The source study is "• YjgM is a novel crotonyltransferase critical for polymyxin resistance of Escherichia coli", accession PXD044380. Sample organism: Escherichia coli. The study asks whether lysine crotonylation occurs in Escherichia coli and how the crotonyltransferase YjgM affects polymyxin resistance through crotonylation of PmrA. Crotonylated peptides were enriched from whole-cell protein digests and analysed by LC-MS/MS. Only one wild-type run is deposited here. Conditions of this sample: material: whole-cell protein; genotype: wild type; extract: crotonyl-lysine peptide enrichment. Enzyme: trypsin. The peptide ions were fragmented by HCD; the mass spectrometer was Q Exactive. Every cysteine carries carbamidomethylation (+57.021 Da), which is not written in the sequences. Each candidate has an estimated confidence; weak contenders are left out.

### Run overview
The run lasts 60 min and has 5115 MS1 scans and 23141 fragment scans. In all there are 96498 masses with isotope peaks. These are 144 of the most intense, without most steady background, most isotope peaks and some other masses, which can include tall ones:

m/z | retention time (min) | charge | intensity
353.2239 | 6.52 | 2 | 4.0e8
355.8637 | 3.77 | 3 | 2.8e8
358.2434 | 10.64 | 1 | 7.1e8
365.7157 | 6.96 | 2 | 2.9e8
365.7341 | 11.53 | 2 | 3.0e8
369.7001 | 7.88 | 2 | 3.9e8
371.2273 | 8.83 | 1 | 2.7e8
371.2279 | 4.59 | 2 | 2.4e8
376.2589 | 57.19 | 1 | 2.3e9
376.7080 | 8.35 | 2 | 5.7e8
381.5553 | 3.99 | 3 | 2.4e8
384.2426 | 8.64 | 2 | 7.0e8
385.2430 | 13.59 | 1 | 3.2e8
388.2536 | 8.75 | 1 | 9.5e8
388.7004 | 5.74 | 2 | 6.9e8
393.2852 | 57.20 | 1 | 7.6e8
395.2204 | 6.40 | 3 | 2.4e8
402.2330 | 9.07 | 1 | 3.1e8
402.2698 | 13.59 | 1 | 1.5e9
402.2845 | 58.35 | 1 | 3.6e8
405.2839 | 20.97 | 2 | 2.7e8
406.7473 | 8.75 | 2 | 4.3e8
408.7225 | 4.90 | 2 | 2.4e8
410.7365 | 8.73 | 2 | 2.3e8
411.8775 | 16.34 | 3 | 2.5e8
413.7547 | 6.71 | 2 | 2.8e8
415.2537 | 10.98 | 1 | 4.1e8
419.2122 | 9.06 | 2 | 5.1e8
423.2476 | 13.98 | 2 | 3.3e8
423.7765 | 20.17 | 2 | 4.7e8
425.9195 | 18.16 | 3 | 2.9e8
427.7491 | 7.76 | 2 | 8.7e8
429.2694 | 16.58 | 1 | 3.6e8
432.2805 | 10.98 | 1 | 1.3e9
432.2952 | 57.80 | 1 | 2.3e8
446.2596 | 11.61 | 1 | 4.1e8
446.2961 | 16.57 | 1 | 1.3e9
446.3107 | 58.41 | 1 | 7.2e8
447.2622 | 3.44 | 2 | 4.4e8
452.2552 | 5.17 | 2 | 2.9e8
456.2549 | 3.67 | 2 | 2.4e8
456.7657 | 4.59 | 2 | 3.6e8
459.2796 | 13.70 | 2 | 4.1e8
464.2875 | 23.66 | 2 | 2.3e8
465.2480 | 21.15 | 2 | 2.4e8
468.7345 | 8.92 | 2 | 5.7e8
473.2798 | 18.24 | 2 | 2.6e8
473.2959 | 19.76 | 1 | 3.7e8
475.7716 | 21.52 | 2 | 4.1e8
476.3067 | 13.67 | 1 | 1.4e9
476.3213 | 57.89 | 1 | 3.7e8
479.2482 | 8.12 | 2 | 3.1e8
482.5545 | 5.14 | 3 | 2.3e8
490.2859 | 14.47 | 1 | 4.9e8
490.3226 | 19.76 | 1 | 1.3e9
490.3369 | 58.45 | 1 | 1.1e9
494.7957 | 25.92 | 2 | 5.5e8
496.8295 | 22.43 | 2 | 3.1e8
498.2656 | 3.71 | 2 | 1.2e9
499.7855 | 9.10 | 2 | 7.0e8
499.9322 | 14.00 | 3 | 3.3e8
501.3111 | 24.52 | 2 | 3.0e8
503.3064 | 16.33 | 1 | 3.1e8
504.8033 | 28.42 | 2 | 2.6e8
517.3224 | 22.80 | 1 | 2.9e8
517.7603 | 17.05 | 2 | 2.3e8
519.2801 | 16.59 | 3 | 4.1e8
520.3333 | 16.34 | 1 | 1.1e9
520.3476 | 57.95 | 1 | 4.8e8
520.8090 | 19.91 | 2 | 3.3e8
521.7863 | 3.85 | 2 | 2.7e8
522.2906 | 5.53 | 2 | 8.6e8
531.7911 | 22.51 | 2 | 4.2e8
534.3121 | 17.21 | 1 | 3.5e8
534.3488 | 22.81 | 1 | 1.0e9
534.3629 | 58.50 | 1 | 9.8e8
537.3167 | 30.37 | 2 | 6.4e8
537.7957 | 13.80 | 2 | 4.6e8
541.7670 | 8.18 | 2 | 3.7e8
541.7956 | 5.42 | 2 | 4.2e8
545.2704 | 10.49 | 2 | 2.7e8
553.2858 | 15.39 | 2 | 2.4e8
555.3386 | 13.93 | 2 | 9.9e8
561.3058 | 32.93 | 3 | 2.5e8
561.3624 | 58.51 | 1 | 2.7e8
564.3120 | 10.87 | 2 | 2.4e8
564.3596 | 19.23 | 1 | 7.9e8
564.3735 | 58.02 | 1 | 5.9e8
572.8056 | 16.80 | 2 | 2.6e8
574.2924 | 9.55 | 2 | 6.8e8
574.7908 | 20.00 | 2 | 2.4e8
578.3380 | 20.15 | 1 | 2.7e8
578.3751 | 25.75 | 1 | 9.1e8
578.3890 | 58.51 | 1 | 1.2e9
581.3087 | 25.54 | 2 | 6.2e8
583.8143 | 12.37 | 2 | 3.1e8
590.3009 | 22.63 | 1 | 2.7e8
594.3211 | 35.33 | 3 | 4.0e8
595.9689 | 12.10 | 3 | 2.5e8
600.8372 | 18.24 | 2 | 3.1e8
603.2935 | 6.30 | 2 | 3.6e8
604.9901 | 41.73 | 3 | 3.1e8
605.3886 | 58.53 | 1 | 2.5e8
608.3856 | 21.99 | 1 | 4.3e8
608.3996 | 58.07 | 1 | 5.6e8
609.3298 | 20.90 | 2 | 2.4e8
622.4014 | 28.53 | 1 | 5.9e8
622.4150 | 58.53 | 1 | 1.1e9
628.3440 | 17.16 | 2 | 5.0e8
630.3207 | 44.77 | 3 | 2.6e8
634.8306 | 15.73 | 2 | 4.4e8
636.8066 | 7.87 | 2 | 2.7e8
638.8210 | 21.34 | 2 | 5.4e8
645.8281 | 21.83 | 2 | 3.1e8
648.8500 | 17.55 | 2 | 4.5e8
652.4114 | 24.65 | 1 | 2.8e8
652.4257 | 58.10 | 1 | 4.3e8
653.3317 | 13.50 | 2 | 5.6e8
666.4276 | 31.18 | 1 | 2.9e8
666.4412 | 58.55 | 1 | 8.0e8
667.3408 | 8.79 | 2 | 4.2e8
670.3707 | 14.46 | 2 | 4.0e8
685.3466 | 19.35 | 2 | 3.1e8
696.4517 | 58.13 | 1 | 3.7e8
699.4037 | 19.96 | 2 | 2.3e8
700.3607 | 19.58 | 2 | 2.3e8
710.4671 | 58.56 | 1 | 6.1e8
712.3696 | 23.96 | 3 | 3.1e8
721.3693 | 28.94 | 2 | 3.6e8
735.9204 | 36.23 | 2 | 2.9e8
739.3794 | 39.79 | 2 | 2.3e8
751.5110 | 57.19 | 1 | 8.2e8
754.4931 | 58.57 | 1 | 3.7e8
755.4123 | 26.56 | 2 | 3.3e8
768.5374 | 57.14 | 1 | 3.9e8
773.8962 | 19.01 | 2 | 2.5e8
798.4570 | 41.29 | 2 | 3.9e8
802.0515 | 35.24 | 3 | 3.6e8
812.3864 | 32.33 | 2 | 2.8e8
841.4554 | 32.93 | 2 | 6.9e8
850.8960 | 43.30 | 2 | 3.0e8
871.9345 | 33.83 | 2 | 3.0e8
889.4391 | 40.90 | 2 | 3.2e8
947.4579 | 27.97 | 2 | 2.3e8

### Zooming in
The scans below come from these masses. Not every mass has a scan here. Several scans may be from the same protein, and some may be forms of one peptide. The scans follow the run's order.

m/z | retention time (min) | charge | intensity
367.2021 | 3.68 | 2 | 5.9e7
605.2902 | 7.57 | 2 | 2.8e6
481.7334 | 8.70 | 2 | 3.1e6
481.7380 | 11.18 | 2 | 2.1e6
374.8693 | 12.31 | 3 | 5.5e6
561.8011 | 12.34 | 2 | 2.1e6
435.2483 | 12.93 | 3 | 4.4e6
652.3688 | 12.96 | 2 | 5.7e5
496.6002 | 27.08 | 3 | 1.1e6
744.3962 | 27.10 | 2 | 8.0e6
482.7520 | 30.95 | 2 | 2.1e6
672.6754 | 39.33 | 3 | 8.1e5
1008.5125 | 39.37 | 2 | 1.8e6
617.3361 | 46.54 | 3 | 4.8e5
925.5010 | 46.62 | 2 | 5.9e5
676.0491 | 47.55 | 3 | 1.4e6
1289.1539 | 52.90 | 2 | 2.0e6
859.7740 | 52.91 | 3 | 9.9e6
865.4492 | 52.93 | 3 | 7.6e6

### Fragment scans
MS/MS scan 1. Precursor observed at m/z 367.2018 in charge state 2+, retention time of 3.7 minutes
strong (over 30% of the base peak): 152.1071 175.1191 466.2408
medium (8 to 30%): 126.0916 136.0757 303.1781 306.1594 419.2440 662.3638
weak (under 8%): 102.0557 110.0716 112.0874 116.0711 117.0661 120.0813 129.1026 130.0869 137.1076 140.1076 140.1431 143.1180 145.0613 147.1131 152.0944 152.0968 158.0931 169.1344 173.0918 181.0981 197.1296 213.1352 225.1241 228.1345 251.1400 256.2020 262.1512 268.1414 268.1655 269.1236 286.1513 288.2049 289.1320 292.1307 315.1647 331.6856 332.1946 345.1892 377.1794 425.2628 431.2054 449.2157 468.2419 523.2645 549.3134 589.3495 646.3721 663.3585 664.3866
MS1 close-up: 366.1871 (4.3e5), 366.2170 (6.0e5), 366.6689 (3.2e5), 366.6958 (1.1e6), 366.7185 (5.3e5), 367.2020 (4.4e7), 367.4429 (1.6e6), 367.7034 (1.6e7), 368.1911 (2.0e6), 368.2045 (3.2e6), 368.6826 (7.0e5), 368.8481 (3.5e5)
First choice: not identified

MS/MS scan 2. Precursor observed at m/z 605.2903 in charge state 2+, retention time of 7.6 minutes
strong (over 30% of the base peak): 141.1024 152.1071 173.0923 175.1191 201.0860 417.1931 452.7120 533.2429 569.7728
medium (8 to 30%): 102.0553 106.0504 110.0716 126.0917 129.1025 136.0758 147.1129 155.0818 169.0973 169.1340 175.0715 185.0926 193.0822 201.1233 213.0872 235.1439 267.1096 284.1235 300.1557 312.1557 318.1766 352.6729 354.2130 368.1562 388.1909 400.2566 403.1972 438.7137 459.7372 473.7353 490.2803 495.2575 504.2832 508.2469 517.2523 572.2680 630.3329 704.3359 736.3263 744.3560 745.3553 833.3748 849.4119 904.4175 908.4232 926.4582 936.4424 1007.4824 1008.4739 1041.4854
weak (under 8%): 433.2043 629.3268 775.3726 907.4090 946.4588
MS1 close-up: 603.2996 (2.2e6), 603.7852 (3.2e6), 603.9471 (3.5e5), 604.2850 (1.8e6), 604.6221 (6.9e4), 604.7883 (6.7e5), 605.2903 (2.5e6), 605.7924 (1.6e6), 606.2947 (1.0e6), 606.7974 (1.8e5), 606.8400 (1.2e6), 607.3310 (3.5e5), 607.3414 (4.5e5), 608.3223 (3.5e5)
First choice: APDGK[+68.0262]THELSS (0.99)
Identified fragments: y1 at 106.05, y2 at 193.08, y5 at 572.27, y8 at 926.46, y9 at 1041.49, y10++ at 569.77, b2 at 169.10, b3 at 284.12, b7 at 775.37, b7++ at 388.19, b8 at 904.42, b8++ at 452.71, y2-H2O at 175.07, a2 at 141.10, internal-THE at 368.16, internal-PDGK[+68.0262]TH at 704.34, imm. E at 102.06, imm. H at 110.07

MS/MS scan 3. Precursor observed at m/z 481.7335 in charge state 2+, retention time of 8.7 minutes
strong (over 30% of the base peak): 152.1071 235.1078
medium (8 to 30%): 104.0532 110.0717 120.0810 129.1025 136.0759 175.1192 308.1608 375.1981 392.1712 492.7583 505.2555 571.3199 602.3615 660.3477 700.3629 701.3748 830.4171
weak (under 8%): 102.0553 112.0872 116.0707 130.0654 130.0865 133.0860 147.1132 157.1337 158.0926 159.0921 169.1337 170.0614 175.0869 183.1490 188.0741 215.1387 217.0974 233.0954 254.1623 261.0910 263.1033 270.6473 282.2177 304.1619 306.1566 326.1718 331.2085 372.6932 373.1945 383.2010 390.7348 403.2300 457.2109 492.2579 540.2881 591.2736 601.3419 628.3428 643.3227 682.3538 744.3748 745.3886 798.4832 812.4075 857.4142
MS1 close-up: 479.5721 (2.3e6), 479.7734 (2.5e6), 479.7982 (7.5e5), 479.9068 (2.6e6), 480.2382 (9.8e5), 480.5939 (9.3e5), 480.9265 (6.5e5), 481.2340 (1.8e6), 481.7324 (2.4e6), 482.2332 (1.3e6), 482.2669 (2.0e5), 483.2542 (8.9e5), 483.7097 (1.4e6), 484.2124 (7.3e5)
First choice: MEK[+68.0262]LGCR with an M+1 precursor (0.90)
Identified fragments: y1 at 175.12, y3 at 392.17, y4 at 505.26, y5 at 701.37, y6 at 830.42, b2 at 261.09, b3 at 457.21, y1-NH3 at 158.09, y6-H2O at 812.41, a2 at 233.10, imm. E at 102.06, imm. M at 104.05, imm. R-NH3 at 112.09

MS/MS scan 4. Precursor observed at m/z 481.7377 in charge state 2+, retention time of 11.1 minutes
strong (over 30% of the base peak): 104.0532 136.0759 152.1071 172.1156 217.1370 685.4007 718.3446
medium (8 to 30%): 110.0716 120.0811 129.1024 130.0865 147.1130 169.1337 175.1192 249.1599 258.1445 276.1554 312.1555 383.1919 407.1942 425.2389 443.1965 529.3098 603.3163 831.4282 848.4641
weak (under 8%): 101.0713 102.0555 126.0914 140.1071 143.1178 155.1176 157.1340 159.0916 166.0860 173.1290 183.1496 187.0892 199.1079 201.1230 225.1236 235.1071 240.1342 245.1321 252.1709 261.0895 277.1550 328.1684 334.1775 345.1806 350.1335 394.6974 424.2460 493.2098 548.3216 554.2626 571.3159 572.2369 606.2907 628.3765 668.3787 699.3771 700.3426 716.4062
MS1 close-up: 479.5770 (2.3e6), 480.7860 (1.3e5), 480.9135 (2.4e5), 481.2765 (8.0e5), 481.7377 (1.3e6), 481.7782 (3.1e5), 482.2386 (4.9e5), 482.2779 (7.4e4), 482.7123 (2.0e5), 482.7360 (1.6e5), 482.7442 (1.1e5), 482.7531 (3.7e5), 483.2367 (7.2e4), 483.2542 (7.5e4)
First choice: MLDK[+68.0262]MEK (0.99)
Identified fragments: y1 at 147.11, y2 at 276.16, y3 at 407.19, y4 at 603.32, y5 at 718.34, y6 at 831.43, b2 at 245.13, y1-H2O at 129.10, y1-NH3 at 130.09, y2-H2O at 258.14, a2 at 217.14, internal-LDK[+68.0262] at 425.24, internal-DK[+68.0262]M at 443.20, internal-DK[+68.0262]ME at 572.24, imm. E at 102.06, imm. M at 104.05

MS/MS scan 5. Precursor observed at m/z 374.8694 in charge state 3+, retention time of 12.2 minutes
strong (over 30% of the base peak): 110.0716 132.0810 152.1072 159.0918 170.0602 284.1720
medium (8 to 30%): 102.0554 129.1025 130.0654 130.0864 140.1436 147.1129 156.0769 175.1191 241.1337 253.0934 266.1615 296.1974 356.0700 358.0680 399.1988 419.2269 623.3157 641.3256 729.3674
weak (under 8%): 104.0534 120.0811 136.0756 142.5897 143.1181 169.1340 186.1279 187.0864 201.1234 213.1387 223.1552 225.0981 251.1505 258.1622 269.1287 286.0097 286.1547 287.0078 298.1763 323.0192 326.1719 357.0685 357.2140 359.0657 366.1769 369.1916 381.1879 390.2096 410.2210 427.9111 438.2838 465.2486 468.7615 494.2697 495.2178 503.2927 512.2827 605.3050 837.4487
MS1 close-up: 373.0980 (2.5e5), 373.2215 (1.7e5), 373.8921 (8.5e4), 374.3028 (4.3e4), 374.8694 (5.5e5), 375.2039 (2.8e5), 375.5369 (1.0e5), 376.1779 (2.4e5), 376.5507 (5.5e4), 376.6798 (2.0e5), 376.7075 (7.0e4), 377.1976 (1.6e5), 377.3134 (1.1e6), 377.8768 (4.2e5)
First choice: WVK[+68.0262]ELDHK (0.99)
Identified fragments: y1 at 147.11, y2 at 284.17, y2++ at 142.59, y3 at 399.20, y4 at 512.28, y5 at 641.33, y6 at 837.45, y6++ at 419.23, y7++ at 468.76, b2 at 286.15, y1-H2O at 129.10, y1-NH3 at 130.09, y2-H2O at 266.16, y3-H2O at 381.19, y4-H2O at 494.27, y5-H2O at 623.32, y6-H2O++ at 410.22, b3-NH3 at 465.25, a2 at 258.16, parent-NH3+++ at 369.19, internal-LDH at 366.18, internal-ELDH at 495.22, imm. E at 102.06, imm. H at 110.07, imm. W at 159.09

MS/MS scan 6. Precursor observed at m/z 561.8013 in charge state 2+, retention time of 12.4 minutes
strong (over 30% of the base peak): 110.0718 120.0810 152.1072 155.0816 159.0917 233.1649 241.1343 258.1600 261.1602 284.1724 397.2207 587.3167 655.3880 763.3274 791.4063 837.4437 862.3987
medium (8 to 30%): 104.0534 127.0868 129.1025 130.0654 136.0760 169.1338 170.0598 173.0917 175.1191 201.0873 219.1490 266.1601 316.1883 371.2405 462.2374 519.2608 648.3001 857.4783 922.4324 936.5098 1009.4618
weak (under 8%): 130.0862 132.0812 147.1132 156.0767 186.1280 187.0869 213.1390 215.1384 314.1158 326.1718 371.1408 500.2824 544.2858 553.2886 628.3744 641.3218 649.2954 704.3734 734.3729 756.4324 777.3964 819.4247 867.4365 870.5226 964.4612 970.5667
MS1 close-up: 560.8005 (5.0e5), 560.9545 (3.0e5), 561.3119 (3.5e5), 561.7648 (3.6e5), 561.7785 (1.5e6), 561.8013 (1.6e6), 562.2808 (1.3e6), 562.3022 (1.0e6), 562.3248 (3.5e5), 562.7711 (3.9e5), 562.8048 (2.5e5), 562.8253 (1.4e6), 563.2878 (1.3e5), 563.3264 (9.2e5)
Same neutral mass as scan 5, at another charge and at about the same time. The peaks in common include that scan's y1, y2, y5 and y6.
First choice: WVK[+68.0262]ELDHK (0.99)
Identified fragments: y1 at 147.11, y2 at 284.17, y5 at 641.32, y6 at 837.44, y7 at 936.51, y1-H2O at 129.10, y1-NH3 at 130.09, y2-H2O at 266.16, y6-H2O at 819.42, a2 at 258.16, parent-NH3++ at 553.29, imm. H at 110.07, imm. W at 159.09
Further peaks fit a co-eluting peptide: IFVDEGPSMK/2 at m/z 561.78, with b2 at 261.16, y4 at 462.24, y5 at 519.26, y6 at 648.30, y7 at 763.33, y8 at 862.40, y9 at 1009.46

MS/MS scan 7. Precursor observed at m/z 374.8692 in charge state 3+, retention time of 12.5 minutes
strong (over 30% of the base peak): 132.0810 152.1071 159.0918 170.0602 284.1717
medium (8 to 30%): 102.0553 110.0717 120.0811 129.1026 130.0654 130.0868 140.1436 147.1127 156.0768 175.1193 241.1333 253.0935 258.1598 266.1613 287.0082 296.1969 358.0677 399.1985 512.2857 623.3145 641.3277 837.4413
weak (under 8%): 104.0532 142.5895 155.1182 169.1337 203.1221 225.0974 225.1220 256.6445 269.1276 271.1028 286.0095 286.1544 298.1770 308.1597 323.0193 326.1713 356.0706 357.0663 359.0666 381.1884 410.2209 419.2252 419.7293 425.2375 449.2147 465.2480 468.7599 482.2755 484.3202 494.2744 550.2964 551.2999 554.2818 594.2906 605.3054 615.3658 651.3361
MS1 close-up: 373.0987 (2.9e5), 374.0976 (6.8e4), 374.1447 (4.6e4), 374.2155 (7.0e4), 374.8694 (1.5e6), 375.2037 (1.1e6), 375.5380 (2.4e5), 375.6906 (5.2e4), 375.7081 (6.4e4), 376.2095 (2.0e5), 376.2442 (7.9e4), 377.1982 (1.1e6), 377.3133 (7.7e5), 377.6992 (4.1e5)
Same precursor as scan 5 and at about the same time. Recurring here: scan 5's y2, y2++, y3, y4, y5, y6, y6++ and y7++.
First choice: WVK[+68.0262]ELDHK (0.99)
Identified fragments: y1 at 147.11, y2 at 284.17, y2++ at 142.59, y3 at 399.20, y4 at 512.29, y4++ at 256.64, y5 at 641.33, y6 at 837.44, y6++ at 419.23, y7++ at 468.76, b2 at 286.15, b3 at 482.28, y1-H2O at 129.10, y1-NH3 at 130.09, y2-H2O at 266.16, y3-H2O at 381.19, y4-H2O at 494.27, y5-H2O at 623.31, y6-H2O++ at 410.22, b3-NH3 at 465.25, b4-NH3 at 594.29, a2 at 258.16, internal-VK[+68.0262]E at 425.24, internal-K[+68.0262]ELD at 554.28, imm. E at 102.06, imm. H at 110.07, imm. W at 159.09

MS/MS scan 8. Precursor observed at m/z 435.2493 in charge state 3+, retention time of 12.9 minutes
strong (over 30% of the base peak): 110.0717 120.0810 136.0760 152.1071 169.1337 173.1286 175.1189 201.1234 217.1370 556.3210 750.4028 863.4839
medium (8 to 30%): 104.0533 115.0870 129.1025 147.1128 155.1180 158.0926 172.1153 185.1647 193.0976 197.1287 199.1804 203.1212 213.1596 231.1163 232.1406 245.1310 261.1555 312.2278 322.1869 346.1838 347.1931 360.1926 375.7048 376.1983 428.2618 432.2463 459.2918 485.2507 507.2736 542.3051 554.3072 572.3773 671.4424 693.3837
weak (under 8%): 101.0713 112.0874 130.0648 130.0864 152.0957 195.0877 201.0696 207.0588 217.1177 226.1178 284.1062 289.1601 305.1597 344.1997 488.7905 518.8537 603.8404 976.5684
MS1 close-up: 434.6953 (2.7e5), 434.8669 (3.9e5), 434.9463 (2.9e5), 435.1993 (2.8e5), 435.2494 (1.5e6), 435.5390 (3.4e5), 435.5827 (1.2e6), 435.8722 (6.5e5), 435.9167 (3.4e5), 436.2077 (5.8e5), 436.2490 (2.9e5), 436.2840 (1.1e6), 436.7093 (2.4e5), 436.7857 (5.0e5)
First choice: PVMIIGHQK[+68.0262]GR (0.90)
Identified fragments: y1 at 175.12, y2 at 232.14, y3 at 428.26, y4 at 556.32, y5 at 693.38, y5++ at 347.19, y6 at 750.40, y6++ at 375.70, y7 at 863.48, y7++ at 432.25, y8 at 976.57, y8++ at 488.79, y9++ at 554.31, y10++ at 603.84, b2 at 197.13, y1-NH3 at 158.09, a2 at 169.13, internal-GH at 195.09, internal-VM-CO at 203.12, internal-MI-CO at 217.14, internal-VM at 231.12, internal-MI at 245.13, internal-VMI at 344.20, imm. Q at 101.07, imm. M at 104.05, imm. H at 110.07, imm. R-NH3 at 112.09

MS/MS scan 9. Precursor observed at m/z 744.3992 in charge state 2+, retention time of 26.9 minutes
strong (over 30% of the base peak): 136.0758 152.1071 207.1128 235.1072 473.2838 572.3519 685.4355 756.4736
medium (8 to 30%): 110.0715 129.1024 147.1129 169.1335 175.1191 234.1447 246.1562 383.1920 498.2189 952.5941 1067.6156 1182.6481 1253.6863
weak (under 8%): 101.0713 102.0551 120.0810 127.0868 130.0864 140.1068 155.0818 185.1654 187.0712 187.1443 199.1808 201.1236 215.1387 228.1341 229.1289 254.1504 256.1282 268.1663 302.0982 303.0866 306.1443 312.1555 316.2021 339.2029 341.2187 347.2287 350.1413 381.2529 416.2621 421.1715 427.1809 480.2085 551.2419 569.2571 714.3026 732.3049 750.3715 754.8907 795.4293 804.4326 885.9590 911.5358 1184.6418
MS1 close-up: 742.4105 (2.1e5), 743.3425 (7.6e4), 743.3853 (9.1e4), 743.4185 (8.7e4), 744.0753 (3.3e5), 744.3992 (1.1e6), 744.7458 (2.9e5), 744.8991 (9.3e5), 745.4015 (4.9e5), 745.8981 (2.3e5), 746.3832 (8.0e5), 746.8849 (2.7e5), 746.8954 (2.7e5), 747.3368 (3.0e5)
First choice: AYADDK[+68.0262]AIVGGIAR (0.99)
Identified fragments: y1 at 175.12, y2 at 246.16, y4 at 416.26, y5 at 473.28, y6 at 572.35, y7 at 685.44, y8 at 756.47, y9 at 952.59, y10 at 1067.62, y11 at 1182.65, y12 at 1253.69, b2 at 235.11, b3 at 306.14, b4 at 421.17, y2-NH3 at 229.13, b6-H2O at 714.30, a2 at 207.11, internal-AD at 187.07, internal-GGI at 228.13, internal-K[+68.0262]A at 268.17, internal-ADD at 302.10, internal-DK[+68.0262] at 312.16, internal-AIVG at 341.22, internal-K[+68.0262]AI at 381.25, internal-DK[+68.0262]A at 383.19, internal-DDK[+68.0262] at 427.18, internal-ADDK[+68.0262] at 498.22, imm. Y at 136.08

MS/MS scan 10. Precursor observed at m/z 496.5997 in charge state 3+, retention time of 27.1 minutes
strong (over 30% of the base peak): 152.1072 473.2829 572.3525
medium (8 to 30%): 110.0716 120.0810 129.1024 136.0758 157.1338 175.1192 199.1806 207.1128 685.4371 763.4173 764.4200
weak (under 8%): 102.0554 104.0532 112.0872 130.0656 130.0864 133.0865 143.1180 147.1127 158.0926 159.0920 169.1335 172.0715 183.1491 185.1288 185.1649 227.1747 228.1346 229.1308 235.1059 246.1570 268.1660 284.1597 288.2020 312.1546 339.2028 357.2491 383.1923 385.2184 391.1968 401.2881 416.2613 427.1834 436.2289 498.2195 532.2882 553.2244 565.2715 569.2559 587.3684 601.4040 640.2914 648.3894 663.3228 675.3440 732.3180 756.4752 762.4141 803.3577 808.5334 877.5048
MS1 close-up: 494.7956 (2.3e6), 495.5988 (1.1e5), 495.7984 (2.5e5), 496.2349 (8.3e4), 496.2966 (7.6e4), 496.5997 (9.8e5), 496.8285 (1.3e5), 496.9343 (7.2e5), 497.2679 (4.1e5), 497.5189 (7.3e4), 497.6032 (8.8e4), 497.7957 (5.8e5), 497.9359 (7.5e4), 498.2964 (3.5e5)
Same neutral mass as scan 9, in a different charge state and at about the same time. Recurring here: scan 9's b2, y1, y2, y4, y5, y6, y7 and y8.
First choice: AYADDK[+68.0262]AIVGGIAR (0.99)
Identified fragments: y1 at 175.12, y2 at 246.16, y4 at 416.26, y5 at 473.28, y6 at 572.35, y7 at 685.44, y8 at 756.48, b2 at 235.11, b6 at 732.32, b7 at 803.36, y1-NH3 at 158.09, y2-NH3 at 229.13, a2 at 207.11, internal-GGI at 228.13, internal-DK[+68.0262]A at 383.19, internal-DDK[+68.0262] at 427.18, internal-ADDK[+68.0262] at 498.22, imm. R-NH3 at 112.09, imm. Y at 136.08

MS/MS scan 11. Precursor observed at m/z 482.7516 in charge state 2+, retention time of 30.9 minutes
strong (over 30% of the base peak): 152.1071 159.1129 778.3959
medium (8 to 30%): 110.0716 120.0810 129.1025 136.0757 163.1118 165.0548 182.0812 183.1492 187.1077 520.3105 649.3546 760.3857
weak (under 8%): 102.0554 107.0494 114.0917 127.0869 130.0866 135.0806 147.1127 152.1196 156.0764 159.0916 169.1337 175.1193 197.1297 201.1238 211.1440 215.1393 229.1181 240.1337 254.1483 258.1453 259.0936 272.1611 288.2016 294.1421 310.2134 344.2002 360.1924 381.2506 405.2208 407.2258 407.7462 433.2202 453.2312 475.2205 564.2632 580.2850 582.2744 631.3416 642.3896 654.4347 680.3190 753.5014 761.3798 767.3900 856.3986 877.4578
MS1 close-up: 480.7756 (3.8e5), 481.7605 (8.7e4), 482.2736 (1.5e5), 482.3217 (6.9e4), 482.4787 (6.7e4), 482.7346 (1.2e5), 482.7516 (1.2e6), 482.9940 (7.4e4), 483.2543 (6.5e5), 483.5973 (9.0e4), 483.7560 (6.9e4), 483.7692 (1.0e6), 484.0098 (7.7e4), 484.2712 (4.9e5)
First choice: LDESSKTGK (0.45)
Identified fragments: y1 at 147.11, y5 at 520.31, b2 at 229.12, b7 at 761.38, y1-H2O at 129.10, y1-NH3 at 130.09, y2-NH3 at 187.11, a2 at 201.12, imm. E at 102.06

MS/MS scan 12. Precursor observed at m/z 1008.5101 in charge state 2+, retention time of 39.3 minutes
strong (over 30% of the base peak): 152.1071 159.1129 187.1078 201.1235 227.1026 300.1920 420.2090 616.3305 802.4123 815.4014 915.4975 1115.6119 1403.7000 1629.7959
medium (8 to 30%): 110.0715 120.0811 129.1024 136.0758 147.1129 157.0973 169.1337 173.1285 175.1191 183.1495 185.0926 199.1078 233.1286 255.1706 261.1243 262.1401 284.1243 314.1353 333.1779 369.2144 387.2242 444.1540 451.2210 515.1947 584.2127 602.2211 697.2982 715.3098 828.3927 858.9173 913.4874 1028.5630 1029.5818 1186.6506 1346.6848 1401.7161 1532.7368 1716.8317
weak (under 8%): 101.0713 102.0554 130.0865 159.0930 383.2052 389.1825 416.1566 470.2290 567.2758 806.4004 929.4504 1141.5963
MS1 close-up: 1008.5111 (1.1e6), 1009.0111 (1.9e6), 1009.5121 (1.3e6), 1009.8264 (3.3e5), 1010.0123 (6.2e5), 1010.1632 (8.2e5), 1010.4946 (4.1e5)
First choice: SVISPEGCASILWK[+68.0262]SADK (0.90)
Identified fragments: y1 at 147.11, y2 at 262.14, y3 at 333.18, y4 at 420.21, y5 at 616.33, y6 at 802.41, y7 at 915.50, y9 at 1115.61, y10 at 1186.65, y11 at 1346.68, y12 at 1403.70, y13 at 1532.74, y14 at 1629.80, y14++ at 815.40, y15 at 1716.83, y15++ at 858.92, b2 at 187.11, b3 at 300.19, b4 at 387.22, y1-H2O at 129.10, y1-NH3 at 130.09, y14-H2O++ at 806.40, b4-H2O at 369.21, a2 at 159.11, internal-SP-CO at 157.10, internal-IS-CO at 173.13, internal-SP at 185.09, internal-PE-CO at 199.11, internal-IS at 201.12, internal-PE at 227.10, internal-PEG at 284.12, internal-SPE at 314.14, internal-WK[+68.0262] at 383.21, internal-PEGC at 444.15, internal-PEGCA at 515.19, internal-PEGCAS at 602.22, imm. E at 102.06, imm. W at 159.09

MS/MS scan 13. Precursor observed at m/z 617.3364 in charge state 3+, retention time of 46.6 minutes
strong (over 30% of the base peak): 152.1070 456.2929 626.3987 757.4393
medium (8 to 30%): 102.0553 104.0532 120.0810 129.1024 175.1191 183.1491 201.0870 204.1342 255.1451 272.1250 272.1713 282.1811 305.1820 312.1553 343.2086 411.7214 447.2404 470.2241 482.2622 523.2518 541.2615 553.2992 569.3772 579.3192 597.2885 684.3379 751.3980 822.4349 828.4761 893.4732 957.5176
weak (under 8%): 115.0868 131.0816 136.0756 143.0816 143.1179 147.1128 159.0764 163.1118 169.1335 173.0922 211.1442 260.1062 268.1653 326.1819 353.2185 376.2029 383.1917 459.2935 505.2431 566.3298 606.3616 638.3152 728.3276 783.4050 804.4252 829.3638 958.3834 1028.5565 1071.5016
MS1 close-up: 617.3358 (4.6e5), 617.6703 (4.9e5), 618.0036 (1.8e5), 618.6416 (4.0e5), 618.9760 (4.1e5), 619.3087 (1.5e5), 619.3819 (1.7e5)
First choice: SADK[+68.0262]APLAAEAMGIIAPR (0.90)
Identified fragments: y1 at 175.12, y2 at 272.17, y3 at 343.21, y4 at 456.29, y5 at 569.38, y6 at 626.40, y7 at 757.44, y8 at 828.48, y9 at 957.52, y10 at 1028.56, b2 at 159.08, b4 at 470.22, b5 at 541.26, b6 at 638.32, b7 at 751.40, b7++ at 376.20, b8 at 822.43, b8++ at 411.72, b9 at 893.47, b9++ at 447.24, y2-NH3 at 255.15, y3-NH3 at 326.18, b5-H2O at 523.25, b8-H2O at 804.43, a2 at 131.08, internal-AA-CO at 115.09, internal-AA at 143.08, internal-AE-CO at 173.09, internal-PL-CO at 183.15, internal-AE at 201.09, internal-PL at 211.14, internal-AMG at 260.11, internal-K[+68.0262]A at 268.17, internal-AAE at 272.13, internal-APL at 282.18, internal-DK[+68.0262] at 312.16, internal-APLA at 353.22, internal-ADK[+68.0262] at 383.19, internal-PLAAE at 482.26, internal-PLAAEA at 553.30, imm. E at 102.06, imm. M at 104.05

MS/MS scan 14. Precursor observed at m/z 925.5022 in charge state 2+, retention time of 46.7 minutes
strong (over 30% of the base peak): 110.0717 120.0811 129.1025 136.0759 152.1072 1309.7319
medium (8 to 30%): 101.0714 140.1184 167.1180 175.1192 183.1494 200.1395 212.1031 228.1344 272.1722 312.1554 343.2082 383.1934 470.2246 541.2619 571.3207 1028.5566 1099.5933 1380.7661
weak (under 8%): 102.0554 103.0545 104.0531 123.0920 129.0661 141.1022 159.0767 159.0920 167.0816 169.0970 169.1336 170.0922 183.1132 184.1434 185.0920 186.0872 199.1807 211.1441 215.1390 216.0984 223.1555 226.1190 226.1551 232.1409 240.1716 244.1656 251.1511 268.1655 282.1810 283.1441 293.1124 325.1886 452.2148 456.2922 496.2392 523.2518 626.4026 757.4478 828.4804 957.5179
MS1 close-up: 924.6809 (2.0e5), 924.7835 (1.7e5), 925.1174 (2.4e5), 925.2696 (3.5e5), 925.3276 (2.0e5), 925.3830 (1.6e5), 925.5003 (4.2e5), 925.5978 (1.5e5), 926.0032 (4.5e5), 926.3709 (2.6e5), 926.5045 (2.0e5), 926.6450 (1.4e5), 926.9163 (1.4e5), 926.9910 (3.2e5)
Same neutral mass as scan 13, at another charge and at about the same time. Shared peaks include that scan's y1, y2, y3, y4, y6, y8, y9 and y10.
First choice: SADK[+68.0262]APLAAEAMGIIAPR (0.90)
Identified fragments: y1 at 175.12, y2 at 272.17, y3 at 343.21, y4 at 456.29, y6 at 626.40, y8 at 828.48, y9 at 957.52, y10 at 1028.56, y11 at 1099.59, y13 at 1309.73, y14 at 1380.77, b2 at 159.08, b4 at 470.22, b5 at 541.26, b4-H2O at 452.21, b5-H2O at 523.25, internal-APL at 282.18, internal-ADK[+68.0262] at 383.19, imm. E at 102.06, imm. M at 104.05

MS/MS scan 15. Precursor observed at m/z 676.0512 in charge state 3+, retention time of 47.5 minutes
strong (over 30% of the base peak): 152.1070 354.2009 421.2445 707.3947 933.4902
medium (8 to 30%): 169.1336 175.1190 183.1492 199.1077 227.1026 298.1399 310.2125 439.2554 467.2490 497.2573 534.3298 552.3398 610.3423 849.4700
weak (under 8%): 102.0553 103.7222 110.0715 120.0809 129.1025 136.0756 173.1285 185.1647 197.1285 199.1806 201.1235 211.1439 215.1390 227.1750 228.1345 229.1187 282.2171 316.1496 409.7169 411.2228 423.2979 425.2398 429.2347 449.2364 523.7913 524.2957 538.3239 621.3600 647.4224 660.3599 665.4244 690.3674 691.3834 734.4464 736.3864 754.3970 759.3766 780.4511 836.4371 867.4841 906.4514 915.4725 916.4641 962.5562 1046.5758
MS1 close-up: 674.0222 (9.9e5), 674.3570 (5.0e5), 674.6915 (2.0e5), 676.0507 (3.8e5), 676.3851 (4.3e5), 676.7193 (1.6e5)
First choice: ELK[+68.0262]LIDSIIPEPLGGAHR (0.99)
Identified fragments: y1 at 175.12, y5 at 497.26, y6 at 610.34, y7 at 707.39, y7++ at 354.20, y8 at 836.44, y9 at 933.49, y9++ at 467.25, y10 at 1046.58, y10++ at 523.79, b3 at 439.26, b4 at 552.34, b5 at 665.42, b6 at 780.45, b7 at 867.48, y7-NH3 at 690.37, y8-H2O++ at 409.72, y9-H2O at 915.47, y9-NH3 at 916.46, b3-H2O at 421.24, b4-H2O at 534.33, b7-H2O at 849.47, b7-H2O++ at 425.24, b8-H2O at 962.56, b9-H2O++ at 538.32, a1 at 102.06, a2 at 215.14, internal-SI-CO at 173.13, internal-IP-CO at 183.15, internal-PE-CO at 199.11, internal-LI-CO at 199.18, internal-SI at 201.12, internal-IP at 211.14, internal-PE at 227.10, internal-LI at 227.18, internal-LGG at 228.13, internal-ID at 229.12, internal-LK[+68.0262]-CO at 282.22, internal-IDS-H2O at 298.14, internal-LK[+68.0262] at 310.21, internal-IDS at 316.15, internal-LK[+68.0262]L at 423.30, internal-LIDS at 429.23, imm. H at 110.07

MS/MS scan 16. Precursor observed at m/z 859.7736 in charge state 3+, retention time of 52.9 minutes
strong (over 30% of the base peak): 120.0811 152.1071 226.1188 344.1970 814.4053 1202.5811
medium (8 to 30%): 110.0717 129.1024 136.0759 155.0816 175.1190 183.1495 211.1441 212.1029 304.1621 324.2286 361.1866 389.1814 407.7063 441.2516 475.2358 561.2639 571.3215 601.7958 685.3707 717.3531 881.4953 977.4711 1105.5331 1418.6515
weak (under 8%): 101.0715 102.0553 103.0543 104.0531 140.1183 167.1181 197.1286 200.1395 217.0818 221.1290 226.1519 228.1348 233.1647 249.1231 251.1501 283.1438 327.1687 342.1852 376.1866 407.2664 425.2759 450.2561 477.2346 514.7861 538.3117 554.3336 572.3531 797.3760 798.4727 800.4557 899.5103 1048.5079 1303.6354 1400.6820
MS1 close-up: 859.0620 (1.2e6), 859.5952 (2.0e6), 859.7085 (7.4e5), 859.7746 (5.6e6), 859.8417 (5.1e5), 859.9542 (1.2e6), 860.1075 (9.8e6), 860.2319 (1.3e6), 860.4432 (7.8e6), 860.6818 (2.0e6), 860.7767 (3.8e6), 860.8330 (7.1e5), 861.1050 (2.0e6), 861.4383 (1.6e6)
First choice: FK[+68.0262]MPIITFIDTPGAYPGVGAEER (0.99)
Identified fragments: y1 at 175.12, y2 at 304.16, y5 at 561.26, y7 at 717.35, y8 at 814.41, y8++ at 407.71, y9 at 977.47, y10 at 1048.51, y11 at 1105.53, y12 at 1202.58, y12++ at 601.80, y13 at 1303.64, y14 at 1418.65, b2 at 344.20, b3 at 475.24, b5 at 685.37, b7 at 899.51, b7++ at 450.26, y8-NH3 at 797.38, b2-NH3 at 327.17, b7-H2O at 881.50, b7-H2O++ at 441.25, b8-H2O++ at 514.79, b9-H2O++ at 571.32, internal-PG at 155.08, internal-PI-CO at 183.15, internal-PI at 211.14, internal-DT at 217.08, internal-TF-CO at 221.13, internal-PGA at 226.12, internal-VGA at 228.13, internal-TF at 249.12, internal-PII at 324.23, internal-MPI at 342.19, internal-FID at 376.19, internal-PGAY at 389.18, internal-PIIT at 425.28, internal-TFID at 477.23, imm. E at 102.06, imm. M at 104.05, imm. F at 120.08, imm. Y at 136.08

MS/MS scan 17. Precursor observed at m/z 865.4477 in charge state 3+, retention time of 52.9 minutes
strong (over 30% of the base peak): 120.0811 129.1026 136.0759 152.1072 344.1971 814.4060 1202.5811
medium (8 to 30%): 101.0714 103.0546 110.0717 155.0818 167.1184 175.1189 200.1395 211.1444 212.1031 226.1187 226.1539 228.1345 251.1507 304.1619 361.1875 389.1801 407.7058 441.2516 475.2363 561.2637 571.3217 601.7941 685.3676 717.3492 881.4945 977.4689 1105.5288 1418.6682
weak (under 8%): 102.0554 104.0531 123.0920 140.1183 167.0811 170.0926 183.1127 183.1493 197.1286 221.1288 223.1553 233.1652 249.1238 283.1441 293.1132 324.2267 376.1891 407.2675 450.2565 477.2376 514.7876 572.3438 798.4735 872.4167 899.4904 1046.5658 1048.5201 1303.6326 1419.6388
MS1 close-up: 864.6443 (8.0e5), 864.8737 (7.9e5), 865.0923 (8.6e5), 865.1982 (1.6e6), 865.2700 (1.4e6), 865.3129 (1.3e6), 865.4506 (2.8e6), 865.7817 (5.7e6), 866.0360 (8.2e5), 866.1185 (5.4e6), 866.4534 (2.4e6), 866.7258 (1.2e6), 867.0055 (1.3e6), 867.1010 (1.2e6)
First choice: FK[+68.0262]M[+15.9949]PIITFIDTPGAYPGVGAEER with an M+1 precursor (0.60); FK[+68.0262]MP[+15.9949]IITFIDTPGAYPGVGAEER with an M+1 precursor (0.25)
Same sequence; the site is what is uncertain.
Identified fragments (first sequence): y1 at 175.12, y2 at 304.16, y5 at 561.26, y7 at 717.35, y8 at 814.41, y8++ at 407.71, y9 at 977.47, y11 at 1105.53, y12 at 1202.58, y12++ at 601.79, y13 at 1303.63, y14 at 1418.67, b2 at 344.20, internal-PG at 155.08, internal-PI-CO at 183.15, internal-PI at 211.14, internal-TF-CO at 221.13, internal-PGA at 226.12, internal-VGA at 228.13, internal-TF at 249.12, internal-PII at 324.23, internal-FID at 376.19, internal-PGAY at 389.18, internal-TFID at 477.24, internal-PIITF at 572.34, imm. E at 102.06, imm. M at 104.05, imm. F at 120.08, imm. Y at 136.08

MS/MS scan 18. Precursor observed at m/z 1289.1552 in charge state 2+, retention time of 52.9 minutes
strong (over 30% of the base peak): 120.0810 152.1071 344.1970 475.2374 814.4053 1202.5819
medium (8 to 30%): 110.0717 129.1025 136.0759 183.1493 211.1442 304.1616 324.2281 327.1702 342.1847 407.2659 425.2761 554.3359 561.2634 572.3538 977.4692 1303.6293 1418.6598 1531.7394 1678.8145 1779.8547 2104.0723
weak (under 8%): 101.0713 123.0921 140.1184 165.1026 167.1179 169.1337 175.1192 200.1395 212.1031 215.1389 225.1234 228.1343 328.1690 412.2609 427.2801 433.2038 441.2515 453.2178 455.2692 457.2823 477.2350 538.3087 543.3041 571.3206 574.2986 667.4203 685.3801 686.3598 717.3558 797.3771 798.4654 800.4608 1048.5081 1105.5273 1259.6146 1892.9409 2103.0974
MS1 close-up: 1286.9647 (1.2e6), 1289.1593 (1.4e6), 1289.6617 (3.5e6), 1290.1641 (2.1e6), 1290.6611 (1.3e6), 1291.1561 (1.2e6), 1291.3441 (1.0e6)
Same neutral mass as scan 16, in a different charge state and at about the same time. Shared peaks include that scan's y7, y8, y9, y10, y11, y12, y13 and y14.
First choice: FK[+68.0262]MPIITFIDTPGAYPGVGAEER (0.99)
Identified fragments: y1 at 175.12, y2 at 304.16, y3 at 433.20, y5 at 561.26, y7 at 717.36, y8 at 814.41, y9 at 977.47, y10 at 1048.51, y11 at 1105.53, y12 at 1202.58, y13 at 1303.63, y14 at 1418.66, y15 at 1531.74, y16 at 1678.81, y17 at 1779.85, y18 at 1892.94, b2 at 344.20, b3 at 475.24, b5 at 685.38, b6 at 798.47, y8-NH3 at 797.38, b2-NH3 at 327.17, internal-PI-CO at 183.15, internal-PI at 211.14, internal-IT at 215.14, internal-VGA at 228.13, internal-PII at 324.23, internal-K[+68.0262]M at 328.17, internal-MPI at 342.18, internal-PIIT at 425.28, internal-MPII at 455.27, internal-TFID at 477.24, internal-K[+68.0262]MPI at 538.31, imm. F at 120.08, imm. Y at 136.08

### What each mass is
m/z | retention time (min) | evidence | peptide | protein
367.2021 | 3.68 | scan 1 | unassigned | -
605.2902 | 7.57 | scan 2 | APDGK[+68.0262]THELSS | dctA
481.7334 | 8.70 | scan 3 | MEK[+68.0262]LGCR with an M+1 precursor | dctA
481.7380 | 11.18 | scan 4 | MLDK[+68.0262]MEK | dctA
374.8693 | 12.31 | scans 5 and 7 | WVK[+68.0262]ELDHK | dctA
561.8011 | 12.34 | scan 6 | WVK[+68.0262]ELDHK | dctA
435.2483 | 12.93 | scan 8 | PVMIIGHQK[+68.0262]GR | accA
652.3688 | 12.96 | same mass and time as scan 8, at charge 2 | PVMIIGHQK[+68.0262]GR | accA
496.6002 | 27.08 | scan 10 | AYADDK[+68.0262]AIVGGIAR | accA
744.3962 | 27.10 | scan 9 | AYADDK[+68.0262]AIVGGIAR | accA
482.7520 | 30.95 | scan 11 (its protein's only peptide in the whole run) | LDESSKTGK (only a guess) | EHEC-hlyC, if the peptide is right (rests on one peptide)
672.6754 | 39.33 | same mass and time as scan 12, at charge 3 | SVISPEGCASILWK[+68.0262]SADK | accA
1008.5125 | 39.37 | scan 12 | SVISPEGCASILWK[+68.0262]SADK | accA
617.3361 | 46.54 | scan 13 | SADK[+68.0262]APLAAEAMGIIAPR | accA
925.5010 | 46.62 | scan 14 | SADK[+68.0262]APLAAEAMGIIAPR | accA
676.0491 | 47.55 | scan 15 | ELK[+68.0262]LIDSIIPEPLGGAHR | accA
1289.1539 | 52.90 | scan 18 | FK[+68.0262]MPIITFIDTPGAYPGVGAEER | accA
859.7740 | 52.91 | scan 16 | FK[+68.0262]MPIITFIDTPGAYPGVGAEER | accA
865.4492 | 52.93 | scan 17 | FK[+68.0262]M[+15.9949]PIITFIDTPGAYPGVGAEER with an M+1 precursor (site uncertain) | accA

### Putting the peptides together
- Scans 2, 3, 4, 5, 6 and 7: 4 peptides of Aerobic C4-dicarboxylate transport protein (dctA, Q8X5M2). These scans cover residues 276-286, 401-408 and 418-428 of its 428 residues.
- Scans 8, 9, 10, 12, 13, 14, 15, 16, 17 and 18: 6 peptides of Acetyl-coenzyme A carboxylase carboxyl transferase subunit alpha (accA, P0ABD6). These scans cover residues 94-107, 112-122, 153-175, 226-257 and 260-277 of its 319 residues.